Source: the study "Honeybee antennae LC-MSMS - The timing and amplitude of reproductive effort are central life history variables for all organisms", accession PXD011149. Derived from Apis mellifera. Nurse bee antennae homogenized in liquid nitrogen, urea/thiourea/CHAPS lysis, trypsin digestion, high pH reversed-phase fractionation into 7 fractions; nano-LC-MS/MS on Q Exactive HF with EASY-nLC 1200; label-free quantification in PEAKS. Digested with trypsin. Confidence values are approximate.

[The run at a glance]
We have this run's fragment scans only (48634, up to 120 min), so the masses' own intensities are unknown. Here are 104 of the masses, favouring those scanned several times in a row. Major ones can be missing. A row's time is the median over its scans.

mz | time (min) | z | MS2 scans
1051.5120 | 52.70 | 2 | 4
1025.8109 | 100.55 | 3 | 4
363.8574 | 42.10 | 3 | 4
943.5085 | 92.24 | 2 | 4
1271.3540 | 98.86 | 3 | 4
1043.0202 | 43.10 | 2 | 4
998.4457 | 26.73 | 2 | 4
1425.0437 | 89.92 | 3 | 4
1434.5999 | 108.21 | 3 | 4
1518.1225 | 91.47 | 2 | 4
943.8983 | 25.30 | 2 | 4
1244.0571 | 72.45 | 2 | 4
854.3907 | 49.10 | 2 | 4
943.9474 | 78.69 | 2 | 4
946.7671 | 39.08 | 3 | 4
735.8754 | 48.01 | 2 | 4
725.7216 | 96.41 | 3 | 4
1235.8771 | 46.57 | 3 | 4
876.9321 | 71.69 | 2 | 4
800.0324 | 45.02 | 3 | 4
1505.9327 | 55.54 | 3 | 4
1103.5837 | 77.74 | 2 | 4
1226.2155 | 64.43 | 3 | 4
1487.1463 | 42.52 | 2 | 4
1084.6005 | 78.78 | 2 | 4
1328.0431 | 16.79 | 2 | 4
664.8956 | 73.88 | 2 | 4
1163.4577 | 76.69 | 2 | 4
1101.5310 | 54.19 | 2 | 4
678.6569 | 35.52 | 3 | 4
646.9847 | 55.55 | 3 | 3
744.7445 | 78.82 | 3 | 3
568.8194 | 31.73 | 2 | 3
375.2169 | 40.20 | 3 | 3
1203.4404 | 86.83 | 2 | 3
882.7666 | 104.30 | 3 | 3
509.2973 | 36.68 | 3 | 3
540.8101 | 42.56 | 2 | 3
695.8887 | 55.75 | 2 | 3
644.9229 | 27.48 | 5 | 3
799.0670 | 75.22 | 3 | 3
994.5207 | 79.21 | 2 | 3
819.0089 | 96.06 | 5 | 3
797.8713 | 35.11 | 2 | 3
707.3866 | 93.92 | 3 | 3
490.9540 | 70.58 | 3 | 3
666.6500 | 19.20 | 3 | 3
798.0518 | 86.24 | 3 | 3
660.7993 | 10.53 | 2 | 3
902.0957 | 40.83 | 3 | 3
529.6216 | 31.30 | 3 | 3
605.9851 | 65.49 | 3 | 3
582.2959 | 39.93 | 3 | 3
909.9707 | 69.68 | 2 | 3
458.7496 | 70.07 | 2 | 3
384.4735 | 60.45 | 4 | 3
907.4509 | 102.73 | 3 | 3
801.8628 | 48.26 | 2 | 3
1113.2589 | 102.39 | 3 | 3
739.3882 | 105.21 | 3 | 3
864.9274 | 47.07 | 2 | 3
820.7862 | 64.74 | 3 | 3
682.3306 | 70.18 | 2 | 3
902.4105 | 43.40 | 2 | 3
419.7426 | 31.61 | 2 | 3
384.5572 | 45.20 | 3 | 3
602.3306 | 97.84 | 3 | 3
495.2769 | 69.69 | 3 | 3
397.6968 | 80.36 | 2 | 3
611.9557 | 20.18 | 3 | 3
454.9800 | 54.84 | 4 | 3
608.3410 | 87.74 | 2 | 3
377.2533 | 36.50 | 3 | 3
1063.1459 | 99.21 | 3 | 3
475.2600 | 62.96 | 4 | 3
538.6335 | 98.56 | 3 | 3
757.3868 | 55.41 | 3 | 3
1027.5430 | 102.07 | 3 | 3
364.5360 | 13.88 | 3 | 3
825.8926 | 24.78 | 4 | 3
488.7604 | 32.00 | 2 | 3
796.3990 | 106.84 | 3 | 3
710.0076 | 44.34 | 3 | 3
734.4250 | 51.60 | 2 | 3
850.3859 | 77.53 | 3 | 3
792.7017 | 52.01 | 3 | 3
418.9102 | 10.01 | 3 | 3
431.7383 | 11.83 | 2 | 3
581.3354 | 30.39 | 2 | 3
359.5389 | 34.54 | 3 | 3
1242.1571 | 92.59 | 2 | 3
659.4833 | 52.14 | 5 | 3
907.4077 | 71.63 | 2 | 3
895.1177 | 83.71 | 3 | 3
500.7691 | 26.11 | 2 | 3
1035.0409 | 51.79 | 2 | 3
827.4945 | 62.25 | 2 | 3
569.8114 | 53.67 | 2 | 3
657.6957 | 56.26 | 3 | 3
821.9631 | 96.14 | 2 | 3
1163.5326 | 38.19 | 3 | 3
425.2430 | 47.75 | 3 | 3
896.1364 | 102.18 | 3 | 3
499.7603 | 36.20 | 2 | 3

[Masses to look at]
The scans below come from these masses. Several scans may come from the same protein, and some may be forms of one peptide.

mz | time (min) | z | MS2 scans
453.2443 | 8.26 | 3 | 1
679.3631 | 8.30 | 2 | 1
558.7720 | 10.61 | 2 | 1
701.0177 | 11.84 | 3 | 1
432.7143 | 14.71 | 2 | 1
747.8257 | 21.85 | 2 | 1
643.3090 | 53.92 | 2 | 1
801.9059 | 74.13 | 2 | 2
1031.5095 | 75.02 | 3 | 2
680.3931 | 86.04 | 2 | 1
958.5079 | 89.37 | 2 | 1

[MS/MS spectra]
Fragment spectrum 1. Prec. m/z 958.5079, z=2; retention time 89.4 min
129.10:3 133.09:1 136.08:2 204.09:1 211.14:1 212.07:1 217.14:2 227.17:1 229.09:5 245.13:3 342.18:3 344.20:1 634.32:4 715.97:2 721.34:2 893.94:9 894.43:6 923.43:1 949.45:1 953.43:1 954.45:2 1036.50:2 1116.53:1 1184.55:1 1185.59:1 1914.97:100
Peak assignments:
m/z 634.32: y5
m/z 721.34: y6 +S
m/z 923.43: y8 +MA
m/z 1036.50: y9 +L
m/z 229.09: b2 +NN
m/z 342.18: b3 +L
m/z 129.10: y1-18
m/z 212.07: b2-17
Best match: NNLPLSLQLMASPFNEK (strong, 90%)
Protein: Glutamyl-tRNA(Gln) amidotransferase subunit A, mitochondrial (413878, A0A7M7R8S0)

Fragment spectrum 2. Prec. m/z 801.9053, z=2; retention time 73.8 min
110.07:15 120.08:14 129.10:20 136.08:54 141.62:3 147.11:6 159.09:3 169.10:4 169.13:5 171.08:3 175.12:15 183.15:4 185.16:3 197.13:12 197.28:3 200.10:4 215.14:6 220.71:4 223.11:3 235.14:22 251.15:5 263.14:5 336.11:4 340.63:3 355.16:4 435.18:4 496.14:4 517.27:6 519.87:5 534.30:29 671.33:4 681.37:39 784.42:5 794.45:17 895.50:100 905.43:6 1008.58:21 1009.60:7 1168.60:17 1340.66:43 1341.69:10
Peak assignments:
m/z 175.12: y1 +R
m/z 534.30: y4 +PVY
m/z 681.37: y5 +F
m/z 794.45: y6 +I
m/z 895.50: y7 +T
m/z 1008.58: y8 +I
m/z 1168.60: y9 +C[Carbamidomethyl]
m/z 1340.66: y11 +GD
m/z 263.14: b2 +VY
m/z 435.18: b4 +GD
m/z 517.27: y4-17
m/z 235.14: a2
m/z 169.13: int PV-28
m/z 197.13: int PV
m/z 215.14: int IT
m/z 120.08: immonium F
m/z 136.08: immonium Y
Best match: VYGDC[Carbamidomethyl]ITIFPVYR (very strong, 99%)
Protein: Carboxylic ester hydrolase (409801, A0A7M7R759)

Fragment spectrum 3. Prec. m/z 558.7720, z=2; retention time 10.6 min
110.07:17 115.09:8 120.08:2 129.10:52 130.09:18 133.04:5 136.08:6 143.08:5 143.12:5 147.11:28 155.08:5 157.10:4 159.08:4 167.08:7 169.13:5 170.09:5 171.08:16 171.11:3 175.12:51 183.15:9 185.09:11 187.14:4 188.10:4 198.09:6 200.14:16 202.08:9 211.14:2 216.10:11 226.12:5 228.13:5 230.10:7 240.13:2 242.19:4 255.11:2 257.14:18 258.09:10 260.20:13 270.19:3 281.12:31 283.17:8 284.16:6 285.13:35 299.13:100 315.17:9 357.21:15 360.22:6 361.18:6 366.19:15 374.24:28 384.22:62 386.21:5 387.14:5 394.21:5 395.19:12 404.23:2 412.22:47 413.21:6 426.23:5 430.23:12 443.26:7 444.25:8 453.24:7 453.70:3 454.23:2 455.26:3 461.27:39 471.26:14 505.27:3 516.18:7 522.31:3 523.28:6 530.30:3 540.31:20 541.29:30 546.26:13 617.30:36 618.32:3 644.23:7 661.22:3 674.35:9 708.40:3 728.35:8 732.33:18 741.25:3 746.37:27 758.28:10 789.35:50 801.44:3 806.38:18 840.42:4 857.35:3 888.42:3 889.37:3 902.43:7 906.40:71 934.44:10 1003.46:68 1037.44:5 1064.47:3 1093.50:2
Peak assignments:
m/z 147.11: y1 +K
m/z 360.22: y3 +NV
m/z 746.37: y6 +EEQ
m/z 906.40: y7 +C[Carbamidomethyl]
m/z 453.70: y7^2+
m/z 1003.46: y8 +P
m/z 211.14: b2 +LP
m/z 129.10: y1-18
m/z 130.09: y1-17
m/z 471.26: y4-17
m/z 728.35: y6-18
m/z 889.37: y7-17
m/z 183.15: a2
m/z 133.04: immonium C(cam)
Best match: LPC[Carbamidomethyl]EEQNVK (very strong, 99%)
Protein: Carboxylic ester hydrolase (409801, A0A7M7R759)
Likely also present: GGTLGDAGGAADR (2+), giving y1 175.12, b3 216.10, y3 361.18, y6 546.26, y7 617.30, y8 732.33, y9 789.35, y10 902.43

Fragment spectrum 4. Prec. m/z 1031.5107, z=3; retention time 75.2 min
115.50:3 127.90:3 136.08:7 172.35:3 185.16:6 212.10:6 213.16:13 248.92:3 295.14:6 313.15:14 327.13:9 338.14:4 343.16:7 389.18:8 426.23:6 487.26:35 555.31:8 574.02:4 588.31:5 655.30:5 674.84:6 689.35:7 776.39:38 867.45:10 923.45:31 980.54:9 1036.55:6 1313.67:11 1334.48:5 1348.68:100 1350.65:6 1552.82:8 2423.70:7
Peak assignments:
m/z 487.26: y5
m/z 588.31: y6 +T
m/z 689.35: y7 +T
m/z 776.39: y8 +S
m/z 923.45: y9 +F
m/z 1036.55: y10 +L
m/z 1348.68: y14
m/z 674.84: y14^2+
m/z 213.16: b2 +IV
m/z 555.31: b5 +IND
m/z 867.45: b8 +PSQ
m/z 980.54: b9 +L
m/z 185.16: a2
m/z 212.10: int PN
m/z 295.14: int PSQ-18
m/z 313.15: int PSQ
m/z 327.13: int NDP
m/z 338.14: int YSS
m/z 343.16: int IND
m/z 426.23: int PSQL
m/z 136.08: immonium Y
Best match: IVINDPSQLPNDYSSTPGGTLFSTTPGGTR (strong, 90%)
Protein: Eukaryotic translation initiation factor 4E-binding protein 1 (LOC725039, A0A7M7GYW5)

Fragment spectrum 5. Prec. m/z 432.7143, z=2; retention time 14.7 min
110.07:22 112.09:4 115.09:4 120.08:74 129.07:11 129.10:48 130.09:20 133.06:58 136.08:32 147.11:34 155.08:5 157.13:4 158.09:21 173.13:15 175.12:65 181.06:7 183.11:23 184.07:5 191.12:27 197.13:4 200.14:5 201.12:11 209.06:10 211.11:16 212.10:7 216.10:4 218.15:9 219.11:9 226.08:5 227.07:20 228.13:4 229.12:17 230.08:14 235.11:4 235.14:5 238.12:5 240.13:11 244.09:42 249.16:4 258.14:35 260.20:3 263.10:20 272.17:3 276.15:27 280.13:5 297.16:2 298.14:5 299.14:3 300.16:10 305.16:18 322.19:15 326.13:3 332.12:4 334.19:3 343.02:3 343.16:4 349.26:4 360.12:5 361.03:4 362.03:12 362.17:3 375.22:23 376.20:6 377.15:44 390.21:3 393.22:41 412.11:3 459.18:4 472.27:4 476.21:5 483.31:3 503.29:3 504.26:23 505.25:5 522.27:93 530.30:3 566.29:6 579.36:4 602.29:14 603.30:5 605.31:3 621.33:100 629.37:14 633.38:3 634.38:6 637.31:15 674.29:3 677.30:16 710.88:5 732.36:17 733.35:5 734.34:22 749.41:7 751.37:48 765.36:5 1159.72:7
Peak assignments:
m/z 175.12: y1 +R
m/z 322.19: y2 +F
m/z 393.22: y3 +A
m/z 522.27: y4 +E
m/z 621.33: y5 +V
m/z 244.09: b2 +DQ
m/z 343.16: b3 +V
m/z 158.09: y1-17
m/z 305.16: y2-17
m/z 376.20: y3-17
m/z 504.26: y4-18
m/z 732.36: y6-17
m/z 226.08: b2-18
m/z 227.07: b2-17
m/z 326.13: b3-17
m/z 216.10: a2
m/z 300.16: int VEA
m/z 112.09: immonium R-17
m/z 120.08: immonium F
Best match: DQVEAFR (very strong, 99%)
Protein: Carboxylic ester hydrolase (409801, A0A7M7R759)

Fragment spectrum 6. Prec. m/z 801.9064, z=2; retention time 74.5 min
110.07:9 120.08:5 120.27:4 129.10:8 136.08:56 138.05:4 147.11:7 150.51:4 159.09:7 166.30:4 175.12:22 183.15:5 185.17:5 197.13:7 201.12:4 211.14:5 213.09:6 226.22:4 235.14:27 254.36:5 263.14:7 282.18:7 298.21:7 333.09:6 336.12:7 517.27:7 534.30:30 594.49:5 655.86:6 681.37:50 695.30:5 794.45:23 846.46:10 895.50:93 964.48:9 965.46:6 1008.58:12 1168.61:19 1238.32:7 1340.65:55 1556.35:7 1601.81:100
The same precursor as scan 2. The peaks in common include scan 2's y1, y4, y5, y6, y7, y8, y9 and y11.
Peak assignments:
m/z 175.12: y1 +R
m/z 534.30: y4 +PVY
m/z 681.37: y5 +F
m/z 794.45: y6 +I
m/z 895.50: y7 +T
m/z 1008.58: y8 +I
m/z 1168.61: y9 +C[Carbamidomethyl]
m/z 1340.65: y11 +GD
m/z 263.14: b2 +VY
m/z 517.27: y4-17
m/z 235.14: a2
m/z 197.13: int PV
m/z 333.09: int GDC[Carbamidomethyl]
m/z 336.12: int YGD
m/z 120.08: immonium F
m/z 136.08: immonium Y
Best match: VYGDC[Carbamidomethyl]ITIFPVYR (very strong, 99%)
Protein: Carboxylic ester hydrolase (409801, A0A7M7R759)

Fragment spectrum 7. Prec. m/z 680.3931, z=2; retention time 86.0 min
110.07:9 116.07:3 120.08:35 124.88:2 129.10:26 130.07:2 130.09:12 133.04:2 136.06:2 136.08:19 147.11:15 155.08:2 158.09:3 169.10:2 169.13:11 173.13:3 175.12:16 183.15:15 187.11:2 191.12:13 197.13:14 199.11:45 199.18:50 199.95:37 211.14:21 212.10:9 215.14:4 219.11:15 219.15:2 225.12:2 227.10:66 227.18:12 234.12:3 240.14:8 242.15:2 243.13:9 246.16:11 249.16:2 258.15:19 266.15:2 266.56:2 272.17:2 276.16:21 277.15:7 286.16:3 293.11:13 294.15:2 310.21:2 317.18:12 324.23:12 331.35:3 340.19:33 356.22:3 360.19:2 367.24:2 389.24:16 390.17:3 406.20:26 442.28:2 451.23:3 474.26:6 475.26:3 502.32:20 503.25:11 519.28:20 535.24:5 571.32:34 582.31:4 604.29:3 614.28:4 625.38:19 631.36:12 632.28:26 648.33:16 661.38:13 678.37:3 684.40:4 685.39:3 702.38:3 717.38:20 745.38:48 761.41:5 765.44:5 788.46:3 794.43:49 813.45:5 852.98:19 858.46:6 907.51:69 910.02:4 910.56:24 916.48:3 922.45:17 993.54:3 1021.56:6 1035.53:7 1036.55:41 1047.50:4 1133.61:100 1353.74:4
Peak assignments:
m/z 147.11: y1 +K
m/z 276.16: y2 +E
m/z 389.24: y3 +I
m/z 502.32: y4 +L
m/z 631.36: y5 +E
m/z 794.43: y6 +Y
m/z 907.51: y7 +L
m/z 1036.55: y8 +E
m/z 1133.61: y9 +P
m/z 227.18: b2 +II
m/z 324.23: b3 +P
m/z 858.46: b7
m/z 129.10: y1-18
m/z 130.09: y1-17
m/z 258.15: y2-18
m/z 199.18: a2
m/z 340.19: int IPE
m/z 356.22: int ELI
m/z 406.20: int ELY
m/z 503.25: int PELY
m/z 519.28: int LYEL
m/z 535.24: int ELYE
m/z 745.38: int PELYEL
m/z 136.08: immonium Y
Best match: IIPELYELIEK (very strong, 99%)
Protein: Putative alpha-L-fucosidase (412394, A0A7M7IKC6)

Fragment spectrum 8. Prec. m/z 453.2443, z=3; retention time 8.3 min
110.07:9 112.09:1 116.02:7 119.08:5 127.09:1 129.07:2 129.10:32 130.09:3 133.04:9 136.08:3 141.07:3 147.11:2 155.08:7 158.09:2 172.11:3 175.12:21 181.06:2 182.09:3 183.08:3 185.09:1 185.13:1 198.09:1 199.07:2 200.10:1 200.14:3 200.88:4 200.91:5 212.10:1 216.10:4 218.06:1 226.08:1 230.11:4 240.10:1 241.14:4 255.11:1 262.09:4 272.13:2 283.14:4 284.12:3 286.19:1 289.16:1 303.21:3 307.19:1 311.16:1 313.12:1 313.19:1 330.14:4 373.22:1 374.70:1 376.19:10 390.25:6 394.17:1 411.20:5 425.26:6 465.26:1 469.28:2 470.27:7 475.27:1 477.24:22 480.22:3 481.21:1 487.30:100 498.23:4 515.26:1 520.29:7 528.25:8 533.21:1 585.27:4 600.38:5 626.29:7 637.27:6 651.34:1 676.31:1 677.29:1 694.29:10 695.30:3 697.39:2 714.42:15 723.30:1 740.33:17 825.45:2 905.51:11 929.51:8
Peak assignments:
m/z 175.12: y1 +R
m/z 303.21: y2 +K
m/z 390.25: y3 +S
m/z 487.30: y4 +P
m/z 600.38: y5 +I
m/z 714.42: y6 +N
m/z 929.51: y8 +SQ
m/z 465.26: y8^2+
m/z 200.10: b2 +QA
m/z 158.09: y1-17
m/z 286.19: y2-17
m/z 373.22: y3-17
m/z 469.28: y4-18
m/z 470.27: y4-17
m/z 697.39: y6-17
m/z 825.45: y7-17
m/z 520.29: y9-18^2+
m/z 182.09: b2-18
m/z 183.08: b2-17
m/z 283.14: b3-18
m/z 284.12: b3-17
m/z 411.20: b4-18
m/z 498.23: b5-18
m/z 626.29: b6-18
m/z 740.33: b7-18
m/z 172.11: a2
m/z 185.09: int PS
m/z 198.09: int QS-18
m/z 212.10: int TQ-18
m/z 216.10: int QS
m/z 230.11: int TQ
m/z 313.19: int PSK
m/z 330.14: int SQN
m/z 112.09: immonium R-17
Best match: QATQSQNIPSKR (very strong, 99%)
Protein: Eukaryotic translation initiation factor 4E-binding protein 1 (LOC725039, A0A7M7GYW5)

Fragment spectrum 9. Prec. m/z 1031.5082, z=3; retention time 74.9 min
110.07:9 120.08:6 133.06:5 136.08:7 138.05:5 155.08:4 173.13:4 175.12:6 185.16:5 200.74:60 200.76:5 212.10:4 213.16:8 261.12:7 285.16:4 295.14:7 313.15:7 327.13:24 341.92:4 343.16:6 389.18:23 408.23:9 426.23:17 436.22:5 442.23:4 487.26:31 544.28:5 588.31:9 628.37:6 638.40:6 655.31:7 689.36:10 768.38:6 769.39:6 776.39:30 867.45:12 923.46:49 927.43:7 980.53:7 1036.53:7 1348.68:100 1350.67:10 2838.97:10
The same precursor as scan 4 and at about the same time. The peaks in common include that scan's b9, y5, y6, y7, y8, y9, y10 and y14.
Peak assignments:
m/z 175.12: y1 +R
m/z 487.26: y5
m/z 588.31: y6 +T
m/z 689.36: y7 +T
m/z 776.39: y8 +S
m/z 923.46: y9 +F
m/z 1036.53: y10 +L
m/z 1348.68: y14
m/z 213.16: b2 +IV
m/z 867.45: b8
m/z 980.53: b9 +L
m/z 185.16: a2
m/z 155.08: int PG
m/z 212.10: int PN
m/z 295.14: int PSQ-18
m/z 313.15: int PSQ
m/z 327.13: int NDP
m/z 343.16: int IND
m/z 426.23: int PSQL
m/z 442.23: int VIND
m/z 120.08: immonium F
m/z 136.08: immonium Y
Best match: IVINDPSQLPNDYSSTPGGTLFSTTPGGTR (strong, 90%)
Protein: Eukaryotic translation initiation factor 4E-binding protein 1 (LOC725039, A0A7M7GYW5)

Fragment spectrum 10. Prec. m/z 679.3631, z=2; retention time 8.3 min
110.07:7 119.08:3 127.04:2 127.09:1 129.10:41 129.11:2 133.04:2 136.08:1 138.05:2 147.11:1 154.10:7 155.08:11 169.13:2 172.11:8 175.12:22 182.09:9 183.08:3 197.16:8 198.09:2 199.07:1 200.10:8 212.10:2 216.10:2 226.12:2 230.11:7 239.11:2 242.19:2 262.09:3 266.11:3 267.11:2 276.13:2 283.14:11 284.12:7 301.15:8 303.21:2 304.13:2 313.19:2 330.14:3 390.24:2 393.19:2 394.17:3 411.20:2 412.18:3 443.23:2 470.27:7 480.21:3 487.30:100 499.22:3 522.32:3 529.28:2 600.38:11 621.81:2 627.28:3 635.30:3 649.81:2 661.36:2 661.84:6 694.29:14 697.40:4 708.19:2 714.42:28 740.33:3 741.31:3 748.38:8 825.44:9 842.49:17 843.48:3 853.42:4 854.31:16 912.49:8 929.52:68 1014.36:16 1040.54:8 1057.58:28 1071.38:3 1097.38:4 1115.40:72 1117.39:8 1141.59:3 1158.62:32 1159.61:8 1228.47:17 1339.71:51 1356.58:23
Same neutral mass as scan 8, at another charge and at about the same time. The peaks in common include scan 8's b2, y1, y2, y3, y4, y5, y6 and y8.
Peak assignments:
m/z 175.12: y1 +R
m/z 303.21: y2 +K
m/z 390.24: y3 +S
m/z 487.30: y4 +P
m/z 600.38: y5 +I
m/z 714.42: y6 +N
m/z 929.52: y8 +SQ
m/z 1057.58: y9 +Q
m/z 1158.62: y10 +T
m/z 200.10: b2 +QA
m/z 301.15: b3 +T
m/z 470.27: y4-17
m/z 697.40: y6-17
m/z 912.49: y8-17
m/z 1040.54: y9-17
m/z 1141.59: y10-17
m/z 182.09: b2-18
m/z 183.08: b2-17
m/z 283.14: b3-18
m/z 284.12: b3-17
m/z 411.20: b4-18
m/z 412.18: b4-17
m/z 499.22: b5-17
m/z 740.33: b7-18
m/z 741.31: b7-17
m/z 853.42: b8-18
m/z 172.11: a2
m/z 198.09: int QS-18
m/z 212.10: int TQ-18
m/z 216.10: int QS
m/z 230.11: int TQ
m/z 313.19: int PSK
m/z 330.14: int SQN
m/z 129.11: immonium R
Best match: QATQSQNIPSKR (very strong, 99%)
Protein: Eukaryotic translation initiation factor 4E-binding protein 1 (LOC725039, A0A7M7GYW5)

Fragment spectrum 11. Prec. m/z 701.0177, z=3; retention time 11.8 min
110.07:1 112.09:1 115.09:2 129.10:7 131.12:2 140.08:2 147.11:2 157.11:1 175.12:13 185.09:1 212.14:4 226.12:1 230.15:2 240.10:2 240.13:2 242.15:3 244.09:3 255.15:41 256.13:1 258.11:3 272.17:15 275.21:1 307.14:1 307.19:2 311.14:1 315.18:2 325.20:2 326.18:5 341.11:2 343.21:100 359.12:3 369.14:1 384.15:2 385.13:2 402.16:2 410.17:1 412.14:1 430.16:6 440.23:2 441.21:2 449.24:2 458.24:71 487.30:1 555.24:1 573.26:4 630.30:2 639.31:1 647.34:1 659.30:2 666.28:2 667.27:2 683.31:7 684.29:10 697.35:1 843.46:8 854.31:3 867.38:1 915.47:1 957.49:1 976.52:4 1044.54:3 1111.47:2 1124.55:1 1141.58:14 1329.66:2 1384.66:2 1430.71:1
Peak assignments:
m/z 147.11: y1 +K
m/z 275.21: y2 +K
m/z 647.34: y5 +QED
m/z 843.46: y7 +PV
m/z 957.49: y8 +N
m/z 1044.54: y9 +S
m/z 1141.58: y10 +P
m/z 1329.66: y12 +ST
m/z 1430.71: y13 +T
m/z 242.15: b2 +IQ
m/z 129.10: y1-18
m/z 1124.55: y10-17
Best match: IQEQATTSTPSNPVQEDKK (strong, 90%)
Protein: Solute carrier family 2, facilitated glucose transporter member 1 isoform X1 (409424, A0A7M7GKF1)

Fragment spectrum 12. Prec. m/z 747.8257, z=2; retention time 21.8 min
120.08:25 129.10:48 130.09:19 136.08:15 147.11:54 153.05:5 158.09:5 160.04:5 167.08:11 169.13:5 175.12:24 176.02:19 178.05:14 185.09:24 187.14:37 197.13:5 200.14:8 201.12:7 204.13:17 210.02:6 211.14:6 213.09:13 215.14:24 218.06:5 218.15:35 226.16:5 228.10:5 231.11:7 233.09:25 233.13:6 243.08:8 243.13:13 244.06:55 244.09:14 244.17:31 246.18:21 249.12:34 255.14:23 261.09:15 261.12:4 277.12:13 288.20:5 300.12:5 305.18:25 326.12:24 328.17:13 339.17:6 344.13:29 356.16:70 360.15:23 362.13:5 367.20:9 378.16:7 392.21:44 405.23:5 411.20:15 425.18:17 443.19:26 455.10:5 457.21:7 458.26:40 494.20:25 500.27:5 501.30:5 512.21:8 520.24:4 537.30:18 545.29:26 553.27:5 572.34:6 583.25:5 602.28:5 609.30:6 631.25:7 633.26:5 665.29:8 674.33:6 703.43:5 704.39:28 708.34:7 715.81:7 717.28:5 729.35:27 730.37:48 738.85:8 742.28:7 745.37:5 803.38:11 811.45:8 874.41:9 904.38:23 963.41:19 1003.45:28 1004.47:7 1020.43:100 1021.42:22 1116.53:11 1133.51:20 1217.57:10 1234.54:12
Peak assignments:
m/z 147.11: y1 +K
m/z 246.18: y2 +V
m/z 458.26: y4 +PD
m/z 545.29: y5 +S
m/z 674.33: y6 +E
m/z 803.38: y7 +E
m/z 963.41: y8 +C[Carbamidomethyl]
m/z 1020.43: y9 +G
m/z 1133.51: y10 +I
m/z 261.09: b2 +EM
m/z 362.13: b3 +T
m/z 129.10: y1-18
m/z 130.09: y1-17
m/z 243.08: b2-18
m/z 344.13: b3-18
m/z 457.21: b4-18
m/z 233.09: a2
m/z 300.12: int SPD
Best match: EMTIGC[Carbamidomethyl]EESPDVK (very strong, 99%)
Protein: Phosphotriesterase-related protein isoform X1 (411691, A0A7M7R590)

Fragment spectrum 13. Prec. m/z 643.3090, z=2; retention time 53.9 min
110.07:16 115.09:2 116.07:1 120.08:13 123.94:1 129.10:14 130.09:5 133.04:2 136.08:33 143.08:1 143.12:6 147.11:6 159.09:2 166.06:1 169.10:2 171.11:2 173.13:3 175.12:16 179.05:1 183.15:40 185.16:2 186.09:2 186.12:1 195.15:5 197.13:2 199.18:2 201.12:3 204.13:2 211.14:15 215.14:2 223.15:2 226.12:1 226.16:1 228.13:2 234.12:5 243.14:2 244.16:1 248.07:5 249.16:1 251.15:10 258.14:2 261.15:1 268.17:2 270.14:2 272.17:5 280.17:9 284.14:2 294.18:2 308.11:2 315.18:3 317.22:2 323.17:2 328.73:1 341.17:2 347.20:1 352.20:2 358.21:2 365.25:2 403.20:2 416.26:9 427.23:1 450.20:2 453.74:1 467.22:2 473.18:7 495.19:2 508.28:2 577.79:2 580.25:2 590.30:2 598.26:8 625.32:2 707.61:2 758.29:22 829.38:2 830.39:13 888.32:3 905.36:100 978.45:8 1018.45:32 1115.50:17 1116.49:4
Peak assignments:
m/z 175.12: y1 +R
m/z 467.22: y3 +YE
m/z 598.26: y4 +M
m/z 758.29: y5 +C[Carbamidomethyl]
m/z 905.36: y6 +F
m/z 1018.45: y7 +I
m/z 1115.50: y8 +P
m/z 171.11: b2 +VA
m/z 268.17: b3 +P
m/z 450.20: y3-17
m/z 580.25: y4-18
m/z 143.12: a2
m/z 169.10: int AP
m/z 183.15: int PI-28
m/z 211.14: int PI
m/z 308.11: int FC[Carbamidomethyl]
m/z 358.21: int PIF
m/z 120.08: immonium F
m/z 133.04: immonium C(cam)
m/z 136.08: immonium Y
Best match: VAPIFC[Carbamidomethyl]MYER (very strong, 99%)
Protein: Carboxylic ester hydrolase (409801, A0A7M7R759)

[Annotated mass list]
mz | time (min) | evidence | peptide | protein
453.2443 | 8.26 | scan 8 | QATQSQNIPSKR | Eukaryotic translation initiation factor 4E-binding protein 1 (A0A7M7GYW5)
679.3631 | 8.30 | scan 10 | QATQSQNIPSKR | Eukaryotic translation initiation factor 4E-binding protein 1 (A0A7M7GYW5)
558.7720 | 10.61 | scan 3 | LPC[Carbamidomethyl]EEQNVK | Carboxylic ester hydrolase (A0A7M7R759)
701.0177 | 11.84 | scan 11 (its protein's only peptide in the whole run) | IQEQATTSTPSNPVQEDKK | Solute carrier family 2, facilitated glucose transporter member 1 isoform X1 (A0A7M7GKF1) (rests on one peptide)
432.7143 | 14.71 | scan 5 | DQVEAFR | Carboxylic ester hydrolase (A0A7M7R759)
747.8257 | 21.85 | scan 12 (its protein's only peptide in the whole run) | EMTIGC[Carbamidomethyl]EESPDVK | Phosphotriesterase-related protein isoform X1 (A0A7M7R590) (rests on one peptide)
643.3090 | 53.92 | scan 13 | VAPIFC[Carbamidomethyl]MYER | Carboxylic ester hydrolase (A0A7M7R759)
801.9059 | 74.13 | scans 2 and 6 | VYGDC[Carbamidomethyl]ITIFPVYR | Carboxylic ester hydrolase (A0A7M7R759)
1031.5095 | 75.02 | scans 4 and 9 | IVINDPSQLPNDYSSTPGGTLFSTTPGGTR | Eukaryotic translation initiation factor 4E-binding protein 1 (A0A7M7GYW5)
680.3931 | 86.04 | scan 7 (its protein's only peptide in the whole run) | IIPELYELIEK | Putative alpha-L-fucosidase (A0A7M7IKC6) (rests on one peptide)
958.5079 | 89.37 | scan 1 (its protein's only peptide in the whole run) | NNLPLSLQLMASPFNEK | Glutamyl-tRNA(Gln) amidotransferase subunit A, mitochondrial (A0A7M7R8S0) (rests on one peptide)

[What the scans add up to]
- Scans 2, 3, 5, 6 and 13: 4 peptides of Carboxylic ester hydrolase (409801, A0A7M7R759). These scans cover residues 111-119, 181-187, 374-383 and 416-428 of its 572 residues.
- Scans 4, 8, 9 and 10: 2 peptides of Eukaryotic translation initiation factor 4E-binding protein 1 (LOC725039, A0A7M7GYW5). These scans cover residues 9-50 of its 115 residues.